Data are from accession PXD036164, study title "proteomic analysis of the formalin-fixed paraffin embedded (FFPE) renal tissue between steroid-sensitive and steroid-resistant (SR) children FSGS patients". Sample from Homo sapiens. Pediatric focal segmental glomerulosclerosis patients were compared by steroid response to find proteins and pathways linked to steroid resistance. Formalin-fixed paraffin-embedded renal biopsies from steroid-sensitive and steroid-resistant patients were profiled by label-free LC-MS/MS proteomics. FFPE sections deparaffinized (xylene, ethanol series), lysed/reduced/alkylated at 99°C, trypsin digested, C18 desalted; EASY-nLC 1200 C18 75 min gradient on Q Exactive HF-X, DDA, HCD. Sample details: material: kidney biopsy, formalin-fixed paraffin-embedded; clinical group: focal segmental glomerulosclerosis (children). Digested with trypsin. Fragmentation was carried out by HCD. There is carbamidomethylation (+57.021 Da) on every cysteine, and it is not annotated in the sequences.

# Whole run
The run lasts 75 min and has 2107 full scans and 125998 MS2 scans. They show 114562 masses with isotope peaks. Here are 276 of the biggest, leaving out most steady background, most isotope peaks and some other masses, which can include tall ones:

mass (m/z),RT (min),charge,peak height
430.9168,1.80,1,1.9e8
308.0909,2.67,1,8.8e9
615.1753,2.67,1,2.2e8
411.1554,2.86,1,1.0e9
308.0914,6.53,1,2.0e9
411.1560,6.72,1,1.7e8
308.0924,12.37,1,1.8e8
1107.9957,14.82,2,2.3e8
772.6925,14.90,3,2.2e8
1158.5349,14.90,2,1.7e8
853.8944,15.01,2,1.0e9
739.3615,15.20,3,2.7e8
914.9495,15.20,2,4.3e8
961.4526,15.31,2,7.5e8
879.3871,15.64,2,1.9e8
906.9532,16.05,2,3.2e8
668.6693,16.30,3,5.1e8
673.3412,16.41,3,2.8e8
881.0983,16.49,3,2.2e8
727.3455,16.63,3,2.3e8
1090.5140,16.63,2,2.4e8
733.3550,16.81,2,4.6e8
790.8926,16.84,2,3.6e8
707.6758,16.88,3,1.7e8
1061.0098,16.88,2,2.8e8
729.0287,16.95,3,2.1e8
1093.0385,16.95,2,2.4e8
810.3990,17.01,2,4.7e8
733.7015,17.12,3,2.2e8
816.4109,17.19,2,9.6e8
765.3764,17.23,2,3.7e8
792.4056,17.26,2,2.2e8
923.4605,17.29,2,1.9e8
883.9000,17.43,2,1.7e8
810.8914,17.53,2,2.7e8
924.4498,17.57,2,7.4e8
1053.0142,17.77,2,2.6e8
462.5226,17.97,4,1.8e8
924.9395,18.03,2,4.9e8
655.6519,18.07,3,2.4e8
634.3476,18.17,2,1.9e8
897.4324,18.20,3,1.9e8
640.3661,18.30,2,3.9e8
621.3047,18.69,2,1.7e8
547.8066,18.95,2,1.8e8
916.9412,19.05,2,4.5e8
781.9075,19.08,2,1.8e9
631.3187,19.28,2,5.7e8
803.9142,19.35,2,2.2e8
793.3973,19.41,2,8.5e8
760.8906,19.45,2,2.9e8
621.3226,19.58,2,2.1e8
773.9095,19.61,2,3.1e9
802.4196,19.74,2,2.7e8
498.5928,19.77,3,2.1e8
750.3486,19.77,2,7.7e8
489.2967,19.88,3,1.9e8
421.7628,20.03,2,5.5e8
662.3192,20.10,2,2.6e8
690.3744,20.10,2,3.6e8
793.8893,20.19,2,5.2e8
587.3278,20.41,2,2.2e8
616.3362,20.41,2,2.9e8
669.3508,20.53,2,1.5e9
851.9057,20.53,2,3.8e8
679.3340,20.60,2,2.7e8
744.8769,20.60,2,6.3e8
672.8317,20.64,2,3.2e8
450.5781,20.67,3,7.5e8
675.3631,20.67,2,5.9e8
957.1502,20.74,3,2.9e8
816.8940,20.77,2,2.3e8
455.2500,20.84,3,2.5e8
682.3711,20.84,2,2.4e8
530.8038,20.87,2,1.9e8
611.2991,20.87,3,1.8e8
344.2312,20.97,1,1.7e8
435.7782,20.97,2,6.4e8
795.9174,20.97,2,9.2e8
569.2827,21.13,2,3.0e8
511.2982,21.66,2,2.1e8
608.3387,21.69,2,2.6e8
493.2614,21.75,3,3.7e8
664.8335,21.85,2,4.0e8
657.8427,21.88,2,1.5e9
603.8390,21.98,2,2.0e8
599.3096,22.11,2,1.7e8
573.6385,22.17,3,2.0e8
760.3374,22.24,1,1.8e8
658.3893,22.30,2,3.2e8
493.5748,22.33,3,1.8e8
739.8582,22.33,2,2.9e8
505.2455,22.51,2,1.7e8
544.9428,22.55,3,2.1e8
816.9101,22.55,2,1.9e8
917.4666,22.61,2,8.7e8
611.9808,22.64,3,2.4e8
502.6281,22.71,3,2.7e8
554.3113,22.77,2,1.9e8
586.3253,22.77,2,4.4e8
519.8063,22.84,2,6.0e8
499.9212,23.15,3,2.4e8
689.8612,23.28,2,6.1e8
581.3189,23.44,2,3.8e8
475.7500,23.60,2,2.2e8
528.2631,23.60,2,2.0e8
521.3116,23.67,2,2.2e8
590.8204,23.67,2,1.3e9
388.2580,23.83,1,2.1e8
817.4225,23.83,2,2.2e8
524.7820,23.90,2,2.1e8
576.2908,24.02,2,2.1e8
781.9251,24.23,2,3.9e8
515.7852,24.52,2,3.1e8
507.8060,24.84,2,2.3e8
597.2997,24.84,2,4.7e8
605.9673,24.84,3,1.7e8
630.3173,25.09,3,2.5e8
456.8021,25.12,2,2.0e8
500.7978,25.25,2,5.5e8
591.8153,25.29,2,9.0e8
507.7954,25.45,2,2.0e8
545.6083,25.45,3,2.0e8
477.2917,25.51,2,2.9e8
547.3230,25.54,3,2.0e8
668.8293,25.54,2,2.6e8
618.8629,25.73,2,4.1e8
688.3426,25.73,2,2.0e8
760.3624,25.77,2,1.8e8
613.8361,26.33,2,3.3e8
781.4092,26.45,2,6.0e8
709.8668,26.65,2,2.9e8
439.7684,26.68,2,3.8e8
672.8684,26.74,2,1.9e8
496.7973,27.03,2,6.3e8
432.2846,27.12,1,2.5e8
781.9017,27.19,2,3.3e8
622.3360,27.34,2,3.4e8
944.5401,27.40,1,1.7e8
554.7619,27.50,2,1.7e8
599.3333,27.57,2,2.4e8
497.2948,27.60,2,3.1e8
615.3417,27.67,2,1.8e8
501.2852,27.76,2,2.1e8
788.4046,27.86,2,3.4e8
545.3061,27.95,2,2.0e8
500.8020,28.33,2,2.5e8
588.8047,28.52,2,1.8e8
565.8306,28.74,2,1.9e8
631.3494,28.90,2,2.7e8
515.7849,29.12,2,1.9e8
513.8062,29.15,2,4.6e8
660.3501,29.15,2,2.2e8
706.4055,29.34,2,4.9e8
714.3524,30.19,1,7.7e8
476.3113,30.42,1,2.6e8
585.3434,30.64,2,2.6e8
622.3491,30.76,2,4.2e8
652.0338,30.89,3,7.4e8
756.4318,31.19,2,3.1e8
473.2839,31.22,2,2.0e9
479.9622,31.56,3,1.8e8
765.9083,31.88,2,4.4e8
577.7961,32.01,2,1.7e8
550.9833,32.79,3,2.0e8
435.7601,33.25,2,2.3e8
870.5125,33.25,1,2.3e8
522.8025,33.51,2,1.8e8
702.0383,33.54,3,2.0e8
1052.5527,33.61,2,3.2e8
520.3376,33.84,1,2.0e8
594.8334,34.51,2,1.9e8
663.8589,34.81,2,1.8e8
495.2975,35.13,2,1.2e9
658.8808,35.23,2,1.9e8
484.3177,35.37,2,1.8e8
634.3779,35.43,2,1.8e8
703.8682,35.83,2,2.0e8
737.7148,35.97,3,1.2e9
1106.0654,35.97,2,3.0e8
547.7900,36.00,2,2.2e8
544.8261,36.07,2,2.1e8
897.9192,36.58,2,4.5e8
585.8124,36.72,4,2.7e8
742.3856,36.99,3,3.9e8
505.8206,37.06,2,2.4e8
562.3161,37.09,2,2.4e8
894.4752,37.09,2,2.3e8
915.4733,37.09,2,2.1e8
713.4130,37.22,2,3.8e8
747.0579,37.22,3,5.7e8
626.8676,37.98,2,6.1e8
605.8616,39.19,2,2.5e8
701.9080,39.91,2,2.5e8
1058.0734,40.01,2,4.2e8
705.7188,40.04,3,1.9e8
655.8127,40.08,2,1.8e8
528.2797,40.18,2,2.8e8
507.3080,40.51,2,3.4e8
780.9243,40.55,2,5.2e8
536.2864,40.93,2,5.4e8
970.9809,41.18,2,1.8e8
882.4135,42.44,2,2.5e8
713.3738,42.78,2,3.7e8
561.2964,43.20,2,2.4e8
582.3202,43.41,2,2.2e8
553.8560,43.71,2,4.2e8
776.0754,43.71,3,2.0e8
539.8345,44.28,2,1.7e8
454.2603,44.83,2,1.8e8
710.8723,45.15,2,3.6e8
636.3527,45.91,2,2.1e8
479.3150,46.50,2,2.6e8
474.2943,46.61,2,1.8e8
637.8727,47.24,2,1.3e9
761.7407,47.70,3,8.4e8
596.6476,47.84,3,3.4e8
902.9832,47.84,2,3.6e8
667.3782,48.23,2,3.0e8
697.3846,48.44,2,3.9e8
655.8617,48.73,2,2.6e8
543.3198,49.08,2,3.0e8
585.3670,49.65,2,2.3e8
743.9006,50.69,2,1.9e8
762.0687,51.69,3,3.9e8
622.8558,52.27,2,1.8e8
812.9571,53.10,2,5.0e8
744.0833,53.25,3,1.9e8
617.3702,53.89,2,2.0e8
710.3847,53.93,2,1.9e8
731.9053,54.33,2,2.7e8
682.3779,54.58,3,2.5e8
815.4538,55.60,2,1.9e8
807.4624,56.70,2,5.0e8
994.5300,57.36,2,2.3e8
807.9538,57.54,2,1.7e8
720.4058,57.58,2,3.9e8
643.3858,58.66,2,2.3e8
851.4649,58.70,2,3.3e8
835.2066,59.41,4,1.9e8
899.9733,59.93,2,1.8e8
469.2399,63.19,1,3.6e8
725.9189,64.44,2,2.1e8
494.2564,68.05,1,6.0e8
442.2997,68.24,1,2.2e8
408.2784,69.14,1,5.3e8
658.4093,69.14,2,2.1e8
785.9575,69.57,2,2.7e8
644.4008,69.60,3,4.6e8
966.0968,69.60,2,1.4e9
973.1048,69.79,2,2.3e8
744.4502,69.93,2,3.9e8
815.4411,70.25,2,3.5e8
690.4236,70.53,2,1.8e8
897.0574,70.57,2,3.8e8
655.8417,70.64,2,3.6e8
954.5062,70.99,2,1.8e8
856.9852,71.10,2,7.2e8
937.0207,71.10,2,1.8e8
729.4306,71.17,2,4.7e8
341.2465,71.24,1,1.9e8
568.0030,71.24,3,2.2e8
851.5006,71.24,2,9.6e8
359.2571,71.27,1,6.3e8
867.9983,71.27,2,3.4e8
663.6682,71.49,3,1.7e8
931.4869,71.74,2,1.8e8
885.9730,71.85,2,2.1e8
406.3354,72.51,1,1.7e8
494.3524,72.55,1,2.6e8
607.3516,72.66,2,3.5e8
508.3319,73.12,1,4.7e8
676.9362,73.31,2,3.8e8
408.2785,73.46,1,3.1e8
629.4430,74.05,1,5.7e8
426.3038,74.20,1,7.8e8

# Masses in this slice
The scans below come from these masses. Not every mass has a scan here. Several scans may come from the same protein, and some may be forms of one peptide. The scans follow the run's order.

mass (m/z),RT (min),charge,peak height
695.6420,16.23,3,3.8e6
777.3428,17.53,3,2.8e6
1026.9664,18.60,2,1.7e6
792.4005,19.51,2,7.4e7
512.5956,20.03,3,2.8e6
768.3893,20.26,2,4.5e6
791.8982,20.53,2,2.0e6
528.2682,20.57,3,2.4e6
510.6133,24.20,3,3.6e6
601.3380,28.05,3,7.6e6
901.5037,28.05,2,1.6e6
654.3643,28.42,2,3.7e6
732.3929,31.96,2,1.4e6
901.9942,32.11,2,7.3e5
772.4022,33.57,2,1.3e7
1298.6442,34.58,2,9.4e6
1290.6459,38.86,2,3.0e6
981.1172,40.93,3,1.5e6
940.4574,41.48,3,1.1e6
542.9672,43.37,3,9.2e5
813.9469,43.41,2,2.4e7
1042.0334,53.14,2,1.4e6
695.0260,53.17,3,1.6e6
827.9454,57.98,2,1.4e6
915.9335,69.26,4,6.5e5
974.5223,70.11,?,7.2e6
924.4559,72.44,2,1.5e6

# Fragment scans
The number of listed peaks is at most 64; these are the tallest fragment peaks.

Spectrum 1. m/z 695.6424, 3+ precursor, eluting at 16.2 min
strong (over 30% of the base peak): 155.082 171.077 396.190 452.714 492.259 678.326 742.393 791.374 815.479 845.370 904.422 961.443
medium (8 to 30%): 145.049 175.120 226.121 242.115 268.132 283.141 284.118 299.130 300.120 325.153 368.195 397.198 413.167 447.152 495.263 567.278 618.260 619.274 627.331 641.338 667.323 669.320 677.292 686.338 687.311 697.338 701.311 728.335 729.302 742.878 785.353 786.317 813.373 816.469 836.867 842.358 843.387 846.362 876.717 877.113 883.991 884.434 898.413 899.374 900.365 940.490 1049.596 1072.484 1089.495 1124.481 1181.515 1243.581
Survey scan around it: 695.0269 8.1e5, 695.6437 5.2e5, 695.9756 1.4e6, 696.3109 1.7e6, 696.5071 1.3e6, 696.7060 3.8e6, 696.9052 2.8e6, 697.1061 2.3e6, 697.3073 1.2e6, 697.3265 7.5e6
Ions assigned:
y(1) +R	175.120
y(4) +P(ox)GF	492.259
y(6) +GE	678.326
y(7) +P(ox)	791.374
y(8) +P(ox)	904.422
y(8)++	452.714
y(9) +G	961.443
y(10) +Q	1089.495
y(12) +GP	1243.581
y(16)++	845.370
b(2) +GP	155.082
b(3) +P(ox)	268.132
b(4) +G	325.153
b(5) +A	396.190
b(12)	1124.481
y(10)-NH3	1072.484
y(16)-CH4SO++	813.373
b(8)-H2O	677.292
a(5)	368.195
int(P(ox)G)	171.077
int(PQ)	226.121
int(P(ox)GA)	242.115
int(GPQ)	283.141
int(P(ox)GE)	300.120
int(P(ox)P(ox)GE)	413.167
Top candidate: GPP(ox)GAP(ox)GEM(ox)GPQGP(ox)P(ox)GEP(ox)GFR (confidence 0.70)

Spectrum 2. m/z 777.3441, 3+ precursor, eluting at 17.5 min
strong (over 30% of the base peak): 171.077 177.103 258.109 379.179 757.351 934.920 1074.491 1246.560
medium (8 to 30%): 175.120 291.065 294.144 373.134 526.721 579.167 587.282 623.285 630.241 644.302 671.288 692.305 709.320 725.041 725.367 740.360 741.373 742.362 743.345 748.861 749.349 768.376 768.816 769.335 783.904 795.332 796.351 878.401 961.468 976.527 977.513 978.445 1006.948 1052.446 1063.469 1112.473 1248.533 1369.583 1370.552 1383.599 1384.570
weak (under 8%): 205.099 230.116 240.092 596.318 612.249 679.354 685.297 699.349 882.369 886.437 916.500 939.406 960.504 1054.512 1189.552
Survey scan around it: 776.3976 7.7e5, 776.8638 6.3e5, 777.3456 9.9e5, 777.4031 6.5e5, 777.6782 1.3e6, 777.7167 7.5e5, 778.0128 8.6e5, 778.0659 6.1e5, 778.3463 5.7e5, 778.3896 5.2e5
Ions assigned:
y(1) +R	175.120
y(5)	587.282
y(5)++	294.144
y(6) +G	644.302
y(7) +P(ox)	757.351
y(7)++	379.179
y(10) +P(ox)GF	1074.491
y(12) +GD	1246.560
y(13) +H	1383.599
y(13)++	692.305
y(14)++ +I	748.861
y(17)++ +GSD	878.401
y(18)++ +P(ox)	934.920
y(19)++ +S	978.445
y(20)++ +G	1006.948
y(21)++ +P(ox)	1063.469
b(2) +GF	205.099
b(14)	1369.583
b(14)++	685.297
a(2)	177.103
int(P(ox)G)	171.077
int(P(ox)GS)	258.109
int(P(ox)GSDIH)	623.285
Top candidate: GFP(ox)GSP(ox)GSDIHGDP(ox)GFP(ox)GP(ox)P(ox)GER (confidence 0.40)

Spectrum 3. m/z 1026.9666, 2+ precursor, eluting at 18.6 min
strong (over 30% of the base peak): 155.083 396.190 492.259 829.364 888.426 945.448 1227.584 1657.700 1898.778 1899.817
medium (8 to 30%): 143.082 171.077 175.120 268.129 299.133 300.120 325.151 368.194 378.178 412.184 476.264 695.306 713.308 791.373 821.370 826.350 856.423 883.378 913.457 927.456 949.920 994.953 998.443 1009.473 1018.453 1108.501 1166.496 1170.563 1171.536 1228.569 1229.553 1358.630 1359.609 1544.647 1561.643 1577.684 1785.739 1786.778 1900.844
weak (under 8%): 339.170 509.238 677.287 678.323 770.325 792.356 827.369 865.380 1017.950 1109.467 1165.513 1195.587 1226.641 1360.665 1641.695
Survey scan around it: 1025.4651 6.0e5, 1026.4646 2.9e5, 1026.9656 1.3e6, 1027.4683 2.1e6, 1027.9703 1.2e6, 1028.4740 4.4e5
Ions assigned:
y(1) +R	175.120
y(4) +P(ox)GF	492.259
y(6) +GE	678.323
y(7) +P(ox)	791.373
y(8) +P	888.426
y(9) +G	945.448
y(11) +PQ	1170.563
y(12) +G	1227.584
y(13) +M	1358.630
y(16) +P(ox)GE	1657.700
y(16)++	829.364
y(19)++ +P(ox)GA	949.920
y(20)++ +P	998.443
b(2) +GP	155.083
b(3) +P(ox)	268.129
b(4) +G	325.151
b(5) +A	396.190
b(6) +P(ox)	509.238
b(8) +GE	695.306
b(9) +M	826.350
b(10) +G	883.378
b(12) +PQ	1108.501
b(13) +G	1165.513
b(17)	1561.643
b(5)-H2O	378.178
b(8)-H2O	677.287
b(17)-NH3	1544.647
a(5)	368.194
parent-H2O++	1017.950
parent-NH3++	1018.453
int(P(ox)G-CO)	143.082
int(P(ox)G)	171.077
int(P(ox)GE)	300.120
int(PP(ox)GA)	339.170
int(P(ox)GAP(ox)G)	412.184
Top candidate: GPP(ox)GAP(ox)GEMGPQGPP(ox)GEP(ox)GFR (confidence 0.75)

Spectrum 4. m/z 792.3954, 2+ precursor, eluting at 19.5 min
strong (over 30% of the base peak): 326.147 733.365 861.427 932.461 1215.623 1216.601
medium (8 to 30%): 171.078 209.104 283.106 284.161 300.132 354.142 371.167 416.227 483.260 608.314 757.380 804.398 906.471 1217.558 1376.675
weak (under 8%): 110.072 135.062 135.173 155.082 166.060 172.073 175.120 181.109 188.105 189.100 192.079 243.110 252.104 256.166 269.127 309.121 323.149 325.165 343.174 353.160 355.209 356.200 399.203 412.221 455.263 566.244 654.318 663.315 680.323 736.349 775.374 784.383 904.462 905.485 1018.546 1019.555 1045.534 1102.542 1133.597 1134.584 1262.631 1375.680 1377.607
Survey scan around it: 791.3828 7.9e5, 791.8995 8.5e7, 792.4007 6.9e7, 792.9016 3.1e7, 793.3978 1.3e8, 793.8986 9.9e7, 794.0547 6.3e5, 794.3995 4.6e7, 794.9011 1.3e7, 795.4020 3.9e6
Ions assigned: none made
Top candidate: unidentified

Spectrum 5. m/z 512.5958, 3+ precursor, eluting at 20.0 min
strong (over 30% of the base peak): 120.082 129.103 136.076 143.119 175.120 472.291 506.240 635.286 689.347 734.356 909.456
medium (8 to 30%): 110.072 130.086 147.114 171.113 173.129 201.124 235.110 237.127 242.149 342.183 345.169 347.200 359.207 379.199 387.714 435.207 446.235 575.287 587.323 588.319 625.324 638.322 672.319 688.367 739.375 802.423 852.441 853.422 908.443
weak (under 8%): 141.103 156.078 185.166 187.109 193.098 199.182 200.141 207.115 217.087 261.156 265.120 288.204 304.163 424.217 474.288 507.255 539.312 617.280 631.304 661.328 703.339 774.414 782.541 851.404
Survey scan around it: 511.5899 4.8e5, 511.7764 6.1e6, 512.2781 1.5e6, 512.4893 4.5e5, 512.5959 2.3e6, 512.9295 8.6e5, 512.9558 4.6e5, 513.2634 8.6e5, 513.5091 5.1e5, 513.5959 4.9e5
Ions assigned:
y(1) +R	175.120
y(2) +E	304.163
y(3) +M	435.207
y(4) +A	506.240
y(5) +E	635.286
y(6) +V	734.356
y(7)++ +I	424.217
b(5)	575.287
b(6)++ +N	345.169
b(7) +I	802.423
y(5)-H2O	617.280
b(9)-NH3++	507.255
b(12)-H2O++	672.319
Top candidate: VK(me)EGM(ox)NIVEAMER (confidence 0.65); else VKE(me)GM(ox)NIVEAMER (confidence 0.25)

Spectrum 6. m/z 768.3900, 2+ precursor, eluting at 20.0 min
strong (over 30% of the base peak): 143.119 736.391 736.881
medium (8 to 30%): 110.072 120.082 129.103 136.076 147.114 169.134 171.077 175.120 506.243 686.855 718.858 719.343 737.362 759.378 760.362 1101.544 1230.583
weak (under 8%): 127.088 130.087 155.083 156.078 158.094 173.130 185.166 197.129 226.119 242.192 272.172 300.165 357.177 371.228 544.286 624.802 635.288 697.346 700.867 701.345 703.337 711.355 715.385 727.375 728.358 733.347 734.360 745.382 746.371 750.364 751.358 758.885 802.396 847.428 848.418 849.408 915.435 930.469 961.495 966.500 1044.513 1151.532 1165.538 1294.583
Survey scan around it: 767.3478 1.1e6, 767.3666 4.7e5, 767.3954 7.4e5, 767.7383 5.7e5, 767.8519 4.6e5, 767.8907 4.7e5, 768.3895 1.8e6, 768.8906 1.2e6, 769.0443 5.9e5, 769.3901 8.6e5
Ions assigned:
y(1) +R	175.120
y(4) +AME	506.243
y(5) +E	635.288
y(6) +V	734.360
y(7) +I	847.428
y(8) +N	961.495
y(10) +GM(ox)	1165.538
y(11) +E	1294.583
y(12)++ +K(me)	718.858
b(2) +VK(me)	242.192
b(3) +E	371.228
b(10)	1101.544
y(1)-NH3	158.094
y(11)-CH4SO	1230.583
y(12)-CH4SO++	686.855
parent-CH4SO++	736.391
parent-H2O++	759.378
Top candidate: VK(me)EGM(ox)NIVEAMER (confidence 0.90)

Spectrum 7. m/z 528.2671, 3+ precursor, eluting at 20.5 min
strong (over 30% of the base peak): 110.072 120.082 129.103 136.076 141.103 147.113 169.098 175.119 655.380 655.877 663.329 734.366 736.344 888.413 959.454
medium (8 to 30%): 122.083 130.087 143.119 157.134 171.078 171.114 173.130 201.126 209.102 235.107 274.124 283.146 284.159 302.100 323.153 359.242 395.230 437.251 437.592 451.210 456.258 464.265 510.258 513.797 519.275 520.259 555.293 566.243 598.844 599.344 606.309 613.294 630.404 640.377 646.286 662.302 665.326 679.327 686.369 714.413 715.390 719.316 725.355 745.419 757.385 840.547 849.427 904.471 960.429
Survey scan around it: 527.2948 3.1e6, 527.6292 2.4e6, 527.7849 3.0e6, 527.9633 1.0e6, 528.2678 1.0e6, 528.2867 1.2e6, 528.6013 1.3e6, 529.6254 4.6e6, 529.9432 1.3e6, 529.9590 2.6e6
Ions assigned:
y(1) +R	175.119
y(3) +LA	359.242
y(4) +C	519.275
y(5) +S	606.309
y(6) +G	663.329
y(7) +A	734.366
y(9) +GL	904.471
b(2) +AH	209.102
b(3) +N	323.153
b(4) +Q	451.210
b(5) +D	566.243
b(6) +L	679.327
b(7) +G	736.344
b(8) +L	849.427
b(6)-NH3	662.302
b(7)-NH3	719.316
imm. H	110.072
Top candidate: AHNQDLGLAGSCLAR (confidence 0.99)

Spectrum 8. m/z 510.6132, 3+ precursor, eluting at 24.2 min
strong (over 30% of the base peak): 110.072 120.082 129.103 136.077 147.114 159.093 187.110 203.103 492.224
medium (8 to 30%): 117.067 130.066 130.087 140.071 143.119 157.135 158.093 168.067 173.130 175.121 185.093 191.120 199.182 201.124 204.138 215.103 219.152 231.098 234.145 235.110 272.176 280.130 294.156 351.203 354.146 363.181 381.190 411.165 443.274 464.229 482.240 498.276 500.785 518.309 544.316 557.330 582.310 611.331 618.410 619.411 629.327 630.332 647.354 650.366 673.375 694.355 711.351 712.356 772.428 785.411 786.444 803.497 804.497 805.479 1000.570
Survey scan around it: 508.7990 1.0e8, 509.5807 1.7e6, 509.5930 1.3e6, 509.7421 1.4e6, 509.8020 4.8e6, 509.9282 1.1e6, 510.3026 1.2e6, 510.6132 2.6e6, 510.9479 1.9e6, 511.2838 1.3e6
Ions assigned:
y(1) +K	147.114
y(2) +G	204.138
y(3) +F	351.203
y(8)++	443.274
y(9) +D	1000.570
y(9)++	500.785
y(10)++ +L	557.330
y(11)++ +W	650.366
b(2) +TE	231.098
y(1)-H2O	129.103
y(1)-NH3	130.087
y(2)-NH3	187.110
b(8)-H2O++	482.240
a(2)	203.103
imm. H	110.072
imm. F	120.082
imm. W	159.093
Top candidate: TEWLDGK(me)HVVFGK (confidence 0.80)

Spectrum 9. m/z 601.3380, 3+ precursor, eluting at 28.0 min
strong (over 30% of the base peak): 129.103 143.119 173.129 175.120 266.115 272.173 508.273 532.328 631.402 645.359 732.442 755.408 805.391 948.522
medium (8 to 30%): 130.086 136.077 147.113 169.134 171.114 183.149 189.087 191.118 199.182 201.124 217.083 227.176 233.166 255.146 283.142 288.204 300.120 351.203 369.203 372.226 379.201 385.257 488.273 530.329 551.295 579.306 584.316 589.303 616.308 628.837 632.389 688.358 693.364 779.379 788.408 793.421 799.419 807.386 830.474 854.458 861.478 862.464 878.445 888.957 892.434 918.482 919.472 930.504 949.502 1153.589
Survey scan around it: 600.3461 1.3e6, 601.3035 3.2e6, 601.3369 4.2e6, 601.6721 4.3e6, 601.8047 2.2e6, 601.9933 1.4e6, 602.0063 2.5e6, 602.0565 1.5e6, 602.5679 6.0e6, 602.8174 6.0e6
Ions assigned:
y(1) +R	175.120
y(2) +P	272.173
y(3) +L	385.257
y(4) +F	532.328
y(5) +V	631.402
y(6) +T	732.442
y(7) +E	861.478
y(8) +S	948.522
b(8)	755.408
y(2)-NH3	255.146
y(8)-H2O	930.504
b(3)-NH3	283.142
b(8)-H2O++	369.203
b(12)-H2O	1153.589
Top candidate: NGKPVTTGVSETVFLPR (confidence 0.99)
Another precursor seems to contribute: EGPLCDELIR [z=2] - y(2) 288.204, y(4) 530.329, y(5) 645.359, y(6) 805.391, y(7) 918.482

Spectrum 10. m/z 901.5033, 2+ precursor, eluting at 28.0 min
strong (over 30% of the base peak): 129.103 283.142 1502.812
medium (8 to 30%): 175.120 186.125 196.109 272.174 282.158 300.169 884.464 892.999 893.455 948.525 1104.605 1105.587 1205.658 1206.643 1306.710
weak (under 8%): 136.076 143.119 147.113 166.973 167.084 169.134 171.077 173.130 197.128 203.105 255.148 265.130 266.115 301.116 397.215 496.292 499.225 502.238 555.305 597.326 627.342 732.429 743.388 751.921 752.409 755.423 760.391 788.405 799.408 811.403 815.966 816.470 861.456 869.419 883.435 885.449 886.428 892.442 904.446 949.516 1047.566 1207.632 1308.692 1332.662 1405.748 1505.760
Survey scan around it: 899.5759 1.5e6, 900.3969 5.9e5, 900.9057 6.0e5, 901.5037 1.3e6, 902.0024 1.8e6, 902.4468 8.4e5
Same neutral mass as scan 9, at another charge and at about the same time. Recurring here: that scan's y(1), y(2), y(6) and y(8).
Ions assigned:
y(1) +R	175.120
y(2) +P	272.174
y(6)	732.429
y(8) +SE	948.525
y(9) +V	1047.566
y(10) +G	1104.605
y(11) +T	1205.658
y(12) +T	1306.710
y(13) +V	1405.748
y(14) +P	1502.812
y(14)++	751.921
y(15)++ +K	815.966
b(3) +NGK	300.169
b(4) +P	397.215
b(5) +V	496.292
b(6) +T	597.326
y(2)-NH3	255.148
y(14)-NH3++	743.388
b(3)-H2O	282.158
b(3)-NH3	283.142
int(PV-CO)	169.134
int(GK)	186.125
int(PV)	197.128
int(TT)	203.105
y(15)++ iso1	816.470
Top candidate: NGKPVTTGVSETVFLPR (confidence 0.99)

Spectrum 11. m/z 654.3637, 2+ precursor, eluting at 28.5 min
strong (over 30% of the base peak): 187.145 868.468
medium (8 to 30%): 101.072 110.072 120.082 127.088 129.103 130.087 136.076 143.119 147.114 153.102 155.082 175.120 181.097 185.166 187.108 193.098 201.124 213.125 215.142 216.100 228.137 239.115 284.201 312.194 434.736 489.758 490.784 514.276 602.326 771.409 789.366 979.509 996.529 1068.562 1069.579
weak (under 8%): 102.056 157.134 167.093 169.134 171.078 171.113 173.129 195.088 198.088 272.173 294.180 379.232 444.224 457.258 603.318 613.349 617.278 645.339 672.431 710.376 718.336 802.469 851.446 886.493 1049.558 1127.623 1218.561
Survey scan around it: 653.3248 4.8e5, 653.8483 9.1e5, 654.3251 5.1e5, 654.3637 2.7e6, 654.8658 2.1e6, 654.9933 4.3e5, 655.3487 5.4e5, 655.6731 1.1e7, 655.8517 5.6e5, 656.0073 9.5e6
Ions assigned:
y(1) +R	175.120
y(4) +PQG	457.258
y(5) +G	514.276
y(6) +V	613.349
y(8) +GT	771.409
y(9) +P	868.468
y(9)++	434.736
y(10) +Q	996.529
b(2) +(fo)-IA	213.125
b(3) +V	312.194
y(9)-NH3	851.446
y(10)-NH3	979.509
y(10)-H2O++	489.758
b(3)-H2O	294.180
a(3)	284.201
imm. Q	101.072
Top candidate: (fo)-IAVQPGTVGPQGR (confidence 0.85)

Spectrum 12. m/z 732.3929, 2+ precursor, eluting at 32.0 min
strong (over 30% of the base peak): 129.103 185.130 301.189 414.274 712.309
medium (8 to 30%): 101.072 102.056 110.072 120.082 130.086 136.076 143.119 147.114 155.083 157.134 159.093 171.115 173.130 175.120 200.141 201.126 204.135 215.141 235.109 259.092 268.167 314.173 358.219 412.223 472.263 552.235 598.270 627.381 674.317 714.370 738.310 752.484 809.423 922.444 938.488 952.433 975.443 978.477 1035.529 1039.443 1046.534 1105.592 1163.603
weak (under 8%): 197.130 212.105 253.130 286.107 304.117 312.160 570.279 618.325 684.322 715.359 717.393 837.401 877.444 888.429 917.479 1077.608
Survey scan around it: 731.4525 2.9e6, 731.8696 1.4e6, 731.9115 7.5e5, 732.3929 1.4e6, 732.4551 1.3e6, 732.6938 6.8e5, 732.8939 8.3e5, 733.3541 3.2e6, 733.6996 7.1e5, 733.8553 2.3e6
Ions assigned:
y(1) +K	147.114
y(2) +G	204.135
y(3) +P	301.189
b(5)	598.270
b(6) +N	712.309
b(8) +PL	922.444
b(9) +L	1035.529
b(10) +Q	1163.603
y(1)-H2O	129.103
y(1)-NH3	130.086
y(4)-NH3	412.223
imm. Q	101.072
imm. H	110.072
imm. F	120.082
Top candidate: (pyro)-QTFTHNPLLQPGK (confidence 0.99)

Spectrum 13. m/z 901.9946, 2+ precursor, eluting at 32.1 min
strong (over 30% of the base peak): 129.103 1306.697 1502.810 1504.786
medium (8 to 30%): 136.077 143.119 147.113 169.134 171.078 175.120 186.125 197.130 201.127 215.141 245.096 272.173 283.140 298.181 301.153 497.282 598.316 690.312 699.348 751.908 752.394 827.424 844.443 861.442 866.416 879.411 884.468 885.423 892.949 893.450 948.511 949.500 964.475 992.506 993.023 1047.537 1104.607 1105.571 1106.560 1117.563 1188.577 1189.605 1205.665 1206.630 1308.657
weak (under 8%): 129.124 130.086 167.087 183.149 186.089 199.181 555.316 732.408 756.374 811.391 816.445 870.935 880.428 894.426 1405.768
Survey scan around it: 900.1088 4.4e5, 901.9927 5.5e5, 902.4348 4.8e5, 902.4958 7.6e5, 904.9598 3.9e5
Relative to scan 9, the neutral mass is about 0.98 Da heavier. The peaks in common include scan 9's y(1), y(2) and y(8). Moved by the same mass: scan 9's b(8) to 756.374.
Ions assigned:
y(1) +R	175.120
y(2) +P	272.173
y(8)	948.511
y(10) +GV	1104.607
y(11) +T	1205.665
y(12) +T	1306.697
y(13) +V	1405.768
y(14) +P	1502.810
y(14)++	751.908
b(3) +N(deam)GK	301.153
b(6) +PVT	598.316
b(8) +TG	756.374
y(7)-NH3	844.443
b(3)-H2O	283.140
int(PVTTGV)	555.316
Top candidate: N(deam)GKPVTTGVSETVFLPR (confidence 0.90)

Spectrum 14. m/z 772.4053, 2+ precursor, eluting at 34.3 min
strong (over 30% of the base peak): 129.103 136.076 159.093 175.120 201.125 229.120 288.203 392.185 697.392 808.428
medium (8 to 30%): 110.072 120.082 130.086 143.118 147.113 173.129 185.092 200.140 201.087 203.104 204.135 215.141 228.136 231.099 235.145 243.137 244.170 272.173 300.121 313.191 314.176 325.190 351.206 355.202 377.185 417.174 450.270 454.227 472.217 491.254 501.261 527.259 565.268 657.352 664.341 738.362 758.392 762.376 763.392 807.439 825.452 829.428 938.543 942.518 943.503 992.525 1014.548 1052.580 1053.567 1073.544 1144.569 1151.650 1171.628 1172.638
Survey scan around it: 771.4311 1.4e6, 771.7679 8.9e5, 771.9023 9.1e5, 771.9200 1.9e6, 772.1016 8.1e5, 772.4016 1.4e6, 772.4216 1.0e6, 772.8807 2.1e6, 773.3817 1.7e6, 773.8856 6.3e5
Ions assigned:
y(1) +K	147.113
y(2) +G	204.135
y(3) +F	351.206
y(4) +V	450.270
y(9)	1014.548
y(11)++ +WL	657.352
b(2) +TE	231.099
b(3) +W	417.174
y(1)-H2O	129.103
y(1)-NH3	130.086
y(7)-NH3	825.452
a(2)	203.104
parent-H2O++	763.392
imm. H	110.072
imm. F	120.082
imm. W	159.093
Top candidate: TEWLDGK(fo)HVVFGK (confidence 0.85)

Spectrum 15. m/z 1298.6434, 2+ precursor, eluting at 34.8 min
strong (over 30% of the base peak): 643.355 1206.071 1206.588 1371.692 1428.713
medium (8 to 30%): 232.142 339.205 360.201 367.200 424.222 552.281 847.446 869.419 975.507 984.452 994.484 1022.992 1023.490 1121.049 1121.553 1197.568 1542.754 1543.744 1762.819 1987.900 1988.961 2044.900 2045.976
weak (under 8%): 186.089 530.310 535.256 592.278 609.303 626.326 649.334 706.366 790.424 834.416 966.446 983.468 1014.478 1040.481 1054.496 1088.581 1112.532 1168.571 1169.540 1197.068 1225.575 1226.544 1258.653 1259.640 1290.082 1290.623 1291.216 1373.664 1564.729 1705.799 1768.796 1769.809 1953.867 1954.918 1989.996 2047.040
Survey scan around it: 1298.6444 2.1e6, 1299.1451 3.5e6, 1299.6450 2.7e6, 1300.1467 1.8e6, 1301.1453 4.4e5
Ions assigned:
y(2) +GR	232.142
y(3) +Q	360.201
y(5) +GL	530.310
y(6) +P(ox)	643.355
y(7) +F	790.424
y(8) +G	847.446
y(9) +Q	975.507
y(10) +L	1088.581
y(12) +P(ox)G	1258.653
y(13) +P(ox)	1371.692
y(14) +G	1428.713
y(15) +N	1542.754
y(16) +Y	1705.799
y(17) +G	1762.819
y(19)++ +PQ	994.484
y(20)++ +G	1022.992
y(22)++ +PV	1121.049
y(24)++ +P(ox)G	1206.071
b(2) +GQ	186.089
b(6)	552.281
b(7) +G	609.303
b(8) +P	706.366
b(9) +Q	834.416
b(11) +GY	1054.496
b(13) +NG	1225.575
y(6)-NH3	626.326
y(20)-NH3++	1014.478
y(22)-NH3++	1112.532
y(24)-NH3++	1197.568
b(6)-NH3	535.256
b(7)-NH3	592.278
int(P(ox)GPV)	367.200
int(P(ox)GPVG)	424.222
y(20)++ iso1	1023.490
y(22)++ iso1	1121.553
Top candidate: GQP(ox)GPVGPQGYNGP(ox)P(ox)GLQGFP(ox)GLQGR (confidence 0.75)

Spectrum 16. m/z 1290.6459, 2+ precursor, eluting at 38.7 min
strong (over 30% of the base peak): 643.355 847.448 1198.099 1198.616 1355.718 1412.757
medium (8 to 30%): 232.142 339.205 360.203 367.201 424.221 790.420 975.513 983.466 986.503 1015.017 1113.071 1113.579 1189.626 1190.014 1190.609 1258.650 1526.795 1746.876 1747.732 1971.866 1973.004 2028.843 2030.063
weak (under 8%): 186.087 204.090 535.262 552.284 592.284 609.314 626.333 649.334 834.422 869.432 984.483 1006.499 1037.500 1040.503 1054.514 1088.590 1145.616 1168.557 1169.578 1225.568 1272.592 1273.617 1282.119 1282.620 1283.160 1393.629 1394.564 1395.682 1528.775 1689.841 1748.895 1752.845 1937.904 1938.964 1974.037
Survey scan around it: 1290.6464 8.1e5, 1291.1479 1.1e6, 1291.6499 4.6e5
Ions assigned:
y(2) +GR	232.142
y(3) +Q	360.203
y(6) +P(ox)GL	643.355
y(7) +F	790.420
y(8) +G	847.448
y(9) +Q	975.513
y(10) +L	1088.590
y(11) +G	1145.616
y(12) +P(ox)	1258.650
y(13) +P	1355.718
y(14) +G	1412.757
y(15) +N	1526.795
y(16) +Y	1689.841
y(17) +G	1746.876
y(19)++ +PQ	986.503
y(20)++ +G	1015.017
y(22)++ +PV	1113.071
y(24)++ +P(ox)G	1198.099
b(2) +GQ	186.087
b(6)	552.284
b(7) +G	609.314
b(9) +PQ	834.422
b(11) +GY	1054.514
b(12) +N	1168.557
b(13) +G	1225.568
b(20)	1937.904
y(6)-NH3	626.333
y(14)-NH3	1395.682
y(20)-NH3++	1006.499
b(6)-NH3	535.262
b(7)-NH3	592.284
parent-NH3++	1282.119
int(P(ox)GPV)	367.201
int(P(ox)GPVG)	424.221
y(22)++ iso1	1113.579
parent-NH3++ iso1	1282.620
Top candidate: GQP(ox)GPVGPQGYNGPP(ox)GLQGFP(ox)GLQGR (confidence 0.75)

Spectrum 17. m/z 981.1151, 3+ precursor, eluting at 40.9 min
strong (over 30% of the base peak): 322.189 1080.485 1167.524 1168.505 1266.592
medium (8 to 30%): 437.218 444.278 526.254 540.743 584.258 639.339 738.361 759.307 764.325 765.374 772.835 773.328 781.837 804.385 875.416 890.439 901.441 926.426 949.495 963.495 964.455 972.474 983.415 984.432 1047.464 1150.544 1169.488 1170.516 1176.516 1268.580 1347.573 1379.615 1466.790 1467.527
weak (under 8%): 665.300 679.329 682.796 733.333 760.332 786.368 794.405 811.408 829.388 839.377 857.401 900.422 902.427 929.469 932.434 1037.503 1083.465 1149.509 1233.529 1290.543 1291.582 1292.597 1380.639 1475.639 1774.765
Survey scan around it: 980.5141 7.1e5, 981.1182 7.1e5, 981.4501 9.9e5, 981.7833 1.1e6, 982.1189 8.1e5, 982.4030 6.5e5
Ions assigned:
y(2) +FR	322.189
y(3) +D	437.218
y(6) +CLE	839.377
y(7) +S	926.426
y(8) +G	983.415
y(9) +P	1080.485
y(9)++	540.743
y(10) +S	1167.524
y(10)++	584.258
y(11) +V	1266.592
b(6)	733.333
b(7) +A	804.385
b(8) +A	875.416
b(9) +G	932.434
b(10) +D	1047.464
b(11) +E	1176.516
b(12) +G	1233.529
b(13) +G	1290.543
b(14) +G	1347.573
b(15) +Q	1475.639
b(16)++ +S	781.837
y(10)-H2O	1149.509
b(7)-H2O	786.368
b(8)-H2O	857.401
b(16)-H2O++	772.835
b(16)-NH3++	773.328
b(17)-H2O++	829.388
Top candidate: SFLM(ox)HTAAGDEGGGQSLVSPGSCLEDFR (confidence 0.99)

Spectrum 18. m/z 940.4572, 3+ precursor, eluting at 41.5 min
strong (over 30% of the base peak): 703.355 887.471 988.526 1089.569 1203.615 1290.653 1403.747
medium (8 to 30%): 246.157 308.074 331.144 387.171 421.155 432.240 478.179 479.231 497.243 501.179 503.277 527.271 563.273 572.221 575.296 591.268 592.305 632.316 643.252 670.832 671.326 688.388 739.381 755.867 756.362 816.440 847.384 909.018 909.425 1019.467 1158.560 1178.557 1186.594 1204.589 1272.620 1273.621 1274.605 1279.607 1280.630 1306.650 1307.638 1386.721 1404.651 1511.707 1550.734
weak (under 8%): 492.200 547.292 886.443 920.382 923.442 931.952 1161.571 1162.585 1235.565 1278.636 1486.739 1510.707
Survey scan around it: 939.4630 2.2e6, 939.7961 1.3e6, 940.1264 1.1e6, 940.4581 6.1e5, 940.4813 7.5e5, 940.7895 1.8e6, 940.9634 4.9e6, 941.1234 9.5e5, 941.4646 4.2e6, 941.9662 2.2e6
Ions assigned:
y(4)	479.231
y(5) +I	592.305
y(6) +F	739.381
y(7) +F	886.443
y(10) +GSQ	1158.560
y(11) +N	1272.620
b(10)++	497.243
b(12) +NA	1178.557
b(13) +G	1235.565
y(5)-NH3	575.296
y(22)-H2O++	1162.585
y(11) iso1	1273.621
Top candidate: (fo)-HTGPGILSMANAGPNTNGSQFFICTAK (confidence 0.30)

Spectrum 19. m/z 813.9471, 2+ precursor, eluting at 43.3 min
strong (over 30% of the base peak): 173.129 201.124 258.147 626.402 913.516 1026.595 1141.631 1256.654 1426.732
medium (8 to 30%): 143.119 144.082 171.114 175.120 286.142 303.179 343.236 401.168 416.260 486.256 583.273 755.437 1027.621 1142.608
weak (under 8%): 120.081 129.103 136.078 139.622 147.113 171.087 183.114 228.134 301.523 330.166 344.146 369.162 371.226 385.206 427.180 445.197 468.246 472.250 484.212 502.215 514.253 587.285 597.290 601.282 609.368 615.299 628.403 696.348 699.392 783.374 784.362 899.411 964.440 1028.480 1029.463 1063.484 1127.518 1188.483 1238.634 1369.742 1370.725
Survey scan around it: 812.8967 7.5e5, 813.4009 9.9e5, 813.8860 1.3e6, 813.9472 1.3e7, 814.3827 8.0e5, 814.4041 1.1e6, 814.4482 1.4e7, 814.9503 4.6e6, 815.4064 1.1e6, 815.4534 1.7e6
Ions assigned:
y(1) +R	175.120
y(2) +Q	303.179
y(3) +I	416.260
y(5) +PL	626.402
y(6) +E	755.437
y(8) +TG	913.516
y(9) +L	1026.595
y(10) +D	1141.631
y(11) +D	1256.654
y(12) +I	1369.742
y(13) +G	1426.732
b(2) +TV	201.124
b(3) +G	258.147
b(4) +I	371.226
b(5) +D	486.256
b(6) +D	601.282
y(5)-NH3	609.368
y(11)-H2O	1238.634
b(2)-H2O	183.114
b(5)-H2O	468.246
b(6)-H2O	583.273
b(7)-H2O	696.348
a(2)	173.129
a(4)	343.236
int(GI-CO)	143.119
int(GI)	171.114
int(GID)	286.142
int(DLT)	330.166
int(IDD)	344.146
int(GIDD)	401.168
int(DDLT)	445.197
Top candidate: TVGIDDLTGEPLIQR (confidence 0.99)

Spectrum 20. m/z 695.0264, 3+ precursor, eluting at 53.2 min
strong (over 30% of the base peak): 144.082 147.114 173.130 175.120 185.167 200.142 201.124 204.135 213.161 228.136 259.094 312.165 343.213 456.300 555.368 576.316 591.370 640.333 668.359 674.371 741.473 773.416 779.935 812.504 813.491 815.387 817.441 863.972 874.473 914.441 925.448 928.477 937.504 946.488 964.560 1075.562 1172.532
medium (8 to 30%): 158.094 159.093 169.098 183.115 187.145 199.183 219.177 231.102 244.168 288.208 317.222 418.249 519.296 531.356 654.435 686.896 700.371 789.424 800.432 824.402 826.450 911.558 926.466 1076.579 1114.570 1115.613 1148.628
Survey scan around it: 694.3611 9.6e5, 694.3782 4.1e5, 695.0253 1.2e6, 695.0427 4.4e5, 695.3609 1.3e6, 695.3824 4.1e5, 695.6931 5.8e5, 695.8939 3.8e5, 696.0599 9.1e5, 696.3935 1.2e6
Ions assigned:
y(1) +R	175.120
y(3) +PA	343.213
y(4) +L	456.300
y(5) +V	555.368
y(6) +V	654.435
y(7) +S	741.473
y(8) +A	812.504
y(9) +V	911.558
b(2) +EE	259.094
y(1)-NH3	158.094
a(2)	231.102
Top candidate: EEVPEGMEEAAVASVVLPAR (confidence 0.90)

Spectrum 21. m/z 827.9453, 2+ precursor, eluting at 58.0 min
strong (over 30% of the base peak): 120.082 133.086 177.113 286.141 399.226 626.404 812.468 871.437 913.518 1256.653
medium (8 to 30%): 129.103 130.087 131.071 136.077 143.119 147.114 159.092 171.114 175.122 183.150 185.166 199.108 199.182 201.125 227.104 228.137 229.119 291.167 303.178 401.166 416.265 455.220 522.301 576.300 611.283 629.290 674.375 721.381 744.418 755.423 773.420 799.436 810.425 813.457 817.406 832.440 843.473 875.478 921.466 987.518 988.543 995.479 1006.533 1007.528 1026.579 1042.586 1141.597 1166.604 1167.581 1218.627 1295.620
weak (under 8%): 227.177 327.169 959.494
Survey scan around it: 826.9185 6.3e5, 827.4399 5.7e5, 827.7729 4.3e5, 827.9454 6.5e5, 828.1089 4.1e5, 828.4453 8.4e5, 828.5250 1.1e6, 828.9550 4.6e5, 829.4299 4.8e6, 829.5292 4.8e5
Relative to scan 19, this peptide measures about 28.00 Da heavier. The peaks in common include scan 19's y(1), y(2), y(3), y(5), y(8) and y(11). Moved by the same mass: scan 19's b(2) to 229.119, b(3) to 286.141, b(4) to 399.226, b(6) to 629.290.
Ions assigned:
y(1) +R	175.122
y(2) +Q	303.178
y(3) +I	416.265
y(5) +PL	626.404
y(7) +GE	812.468
y(8) +T	913.518
y(11) +DDL	1256.653
b(2) +(fo)-TV	229.119
b(3) +G	286.141
b(4) +I	399.226
b(6) +DD	629.290
a(2)	201.125
Top candidate: (fo)-TVGIDDLTGEPLIQR (confidence 0.85)

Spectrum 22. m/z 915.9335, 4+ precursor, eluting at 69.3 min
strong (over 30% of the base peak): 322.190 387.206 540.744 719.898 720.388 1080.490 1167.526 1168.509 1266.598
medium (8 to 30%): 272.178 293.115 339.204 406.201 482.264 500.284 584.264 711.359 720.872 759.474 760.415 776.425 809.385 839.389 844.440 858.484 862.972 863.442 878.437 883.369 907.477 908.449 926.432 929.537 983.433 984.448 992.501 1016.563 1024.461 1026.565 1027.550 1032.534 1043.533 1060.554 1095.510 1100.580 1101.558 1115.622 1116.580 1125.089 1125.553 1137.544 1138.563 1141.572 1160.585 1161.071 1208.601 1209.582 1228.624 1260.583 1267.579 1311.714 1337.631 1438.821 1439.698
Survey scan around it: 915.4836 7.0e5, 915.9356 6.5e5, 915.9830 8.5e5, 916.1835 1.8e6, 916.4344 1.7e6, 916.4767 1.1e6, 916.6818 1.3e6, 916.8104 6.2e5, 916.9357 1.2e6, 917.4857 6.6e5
Against scan 17, the neutral mass is about 719.38 Da heavier. Shared peaks include scan 17's y(2), y(6), y(8), y(9), y(9)++, y(10), y(10)++ and y(11).
Ions assigned:
y(2) +FR	322.190
y(6)	839.389
y(8) +GS	983.433
y(9) +P	1080.490
y(9)++	540.744
y(10) +S	1167.526
y(10)++	584.264
y(11) +V	1266.598
b(3) +SLW	387.206
b(4) +I	500.284
b(6) +GY	720.388
Top candidate: SLWIGYSFLM(ox)HTAAGDEGGGQSLVSPGSCLEDFR (confidence 0.60)

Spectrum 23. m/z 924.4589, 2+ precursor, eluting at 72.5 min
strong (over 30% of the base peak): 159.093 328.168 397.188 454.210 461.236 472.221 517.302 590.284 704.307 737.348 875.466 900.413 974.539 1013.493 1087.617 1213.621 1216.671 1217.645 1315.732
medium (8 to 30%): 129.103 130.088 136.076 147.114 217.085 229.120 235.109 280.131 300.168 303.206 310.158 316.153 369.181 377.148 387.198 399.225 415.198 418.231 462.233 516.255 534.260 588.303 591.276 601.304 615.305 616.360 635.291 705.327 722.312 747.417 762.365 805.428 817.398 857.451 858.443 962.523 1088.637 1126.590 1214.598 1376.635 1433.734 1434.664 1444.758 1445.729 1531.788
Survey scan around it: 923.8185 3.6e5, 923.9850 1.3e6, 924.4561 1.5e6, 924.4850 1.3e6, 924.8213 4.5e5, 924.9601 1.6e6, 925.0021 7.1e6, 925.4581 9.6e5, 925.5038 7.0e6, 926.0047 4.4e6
Ions assigned:
y(1) +K	147.114
y(4) +GQE	461.236
y(5) +E	590.284
y(6) +F	737.348
y(7) +Y	900.413
y(8) +L	1013.493
y(9) +L	1126.590
y(10) +S	1213.621
b(2) +(fo)-LW	328.168
b(3) +S	415.198
b(4) +G	472.221
b(5) +Y	635.291
b(6) +S	722.312
y(1)-H2O	129.103
y(1)-NH3	130.088
b(2)-H2O	310.158
b(3)-H2O	397.188
b(4)-H2O	454.210
b(6)-H2O	704.307
b(7)-H2O	817.398
a(2)	300.168
a(3)	387.198
imm. Y	136.076
imm. W	159.093
Top candidate: (fo)-LWSGYSLLYFEGQEK (confidence 0.90)

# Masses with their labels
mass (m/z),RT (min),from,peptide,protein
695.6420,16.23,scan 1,GPP(ox)GAP(ox)GEM(ox)GPQGP(ox)P(ox)GEP(ox)GFR (uncertain),"COL4A2, if the peptide is right"
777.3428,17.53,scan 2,GFP(ox)GSP(ox)GSDIHGDP(ox)GFP(ox)GP(ox)P(ox)GER (only a guess),"COL4A2, if the peptide is right"
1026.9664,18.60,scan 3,GPP(ox)GAP(ox)GEMGPQGPP(ox)GEP(ox)GFR (uncertain),"COL4A2, if the peptide is right"
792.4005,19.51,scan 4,unknown,-
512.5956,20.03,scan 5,VK(me)EGM(ox)NIVEAMER (site uncertain),PPIA
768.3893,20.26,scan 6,VK(me)EGM(ox)NIVEAMER,PPIA
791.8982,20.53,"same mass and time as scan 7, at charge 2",AHNQDLGLAGSCLAR,COL4A2
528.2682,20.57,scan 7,AHNQDLGLAGSCLAR,COL4A2
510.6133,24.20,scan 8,TEWLDGK(me)HVVFGK (uncertain),"PPIA, if the peptide is right"
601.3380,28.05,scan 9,NGKPVTTGVSETVFLPR,HLA-DRA
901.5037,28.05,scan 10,NGKPVTTGVSETVFLPR,HLA-DRA
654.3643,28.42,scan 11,(fo)-IAVQPGTVGPQGR,COL4A2
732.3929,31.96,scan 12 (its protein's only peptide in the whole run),(pyro)-QTFTHNPLLQPGK,OXA1L (rests on one peptide)
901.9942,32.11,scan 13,N(deam)GKPVTTGVSETVFLPR,HLA-DRA
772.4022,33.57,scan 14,TEWLDGK(fo)HVVFGK,PPIA
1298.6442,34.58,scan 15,GQP(ox)GPVGPQGYNGP(ox)P(ox)GLQGFP(ox)GLQGR (uncertain),"COL4A2, if the peptide is right"
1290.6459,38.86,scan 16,GQP(ox)GPVGPQGYNGPP(ox)GLQGFP(ox)GLQGR (uncertain),"COL4A2, if the peptide is right"
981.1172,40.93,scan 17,SFLM(ox)HTAAGDEGGGQSLVSPGSCLEDFR,COL4A2
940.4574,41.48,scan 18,(fo)-HTGPGILSMANAGPNTNGSQFFICTAK (only a guess),"PPIA, if the peptide is right"
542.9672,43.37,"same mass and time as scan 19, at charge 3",TVGIDDLTGEPLIQR,AK3
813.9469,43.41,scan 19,TVGIDDLTGEPLIQR,AK3
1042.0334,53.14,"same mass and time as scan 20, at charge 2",EEVPEGMEEAAVASVVLPAR,BCL2L13
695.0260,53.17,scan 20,EEVPEGMEEAAVASVVLPAR,BCL2L13
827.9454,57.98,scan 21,(fo)-TVGIDDLTGEPLIQR,AK3
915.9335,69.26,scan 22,SLWIGYSFLM(ox)HTAAGDEGGGQSLVSPGSCLEDFR (uncertain),"COL4A2, if the peptide is right"
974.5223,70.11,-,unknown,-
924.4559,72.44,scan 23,(fo)-LWSGYSLLYFEGQEK,COL4A2

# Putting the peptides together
- Scans 5, 6 and 14: 2 peptides of Peptidyl-prolyl cis-trans isomerase A (PPIA, P62937). These scans cover residues 119-144 of its 165 residues. Scans 8 and 18 may belong here too.
- Scans 7, 11, 17 and 23: 4 peptides of Collagen alpha-2(IV) chain (COL4A2, P08572). These scans cover residues 1397-1409, 1511-1540 and 1624-1651 of its 1712 residues. Scans 1, 2, 3, 15, 16 and 22 may belong here too.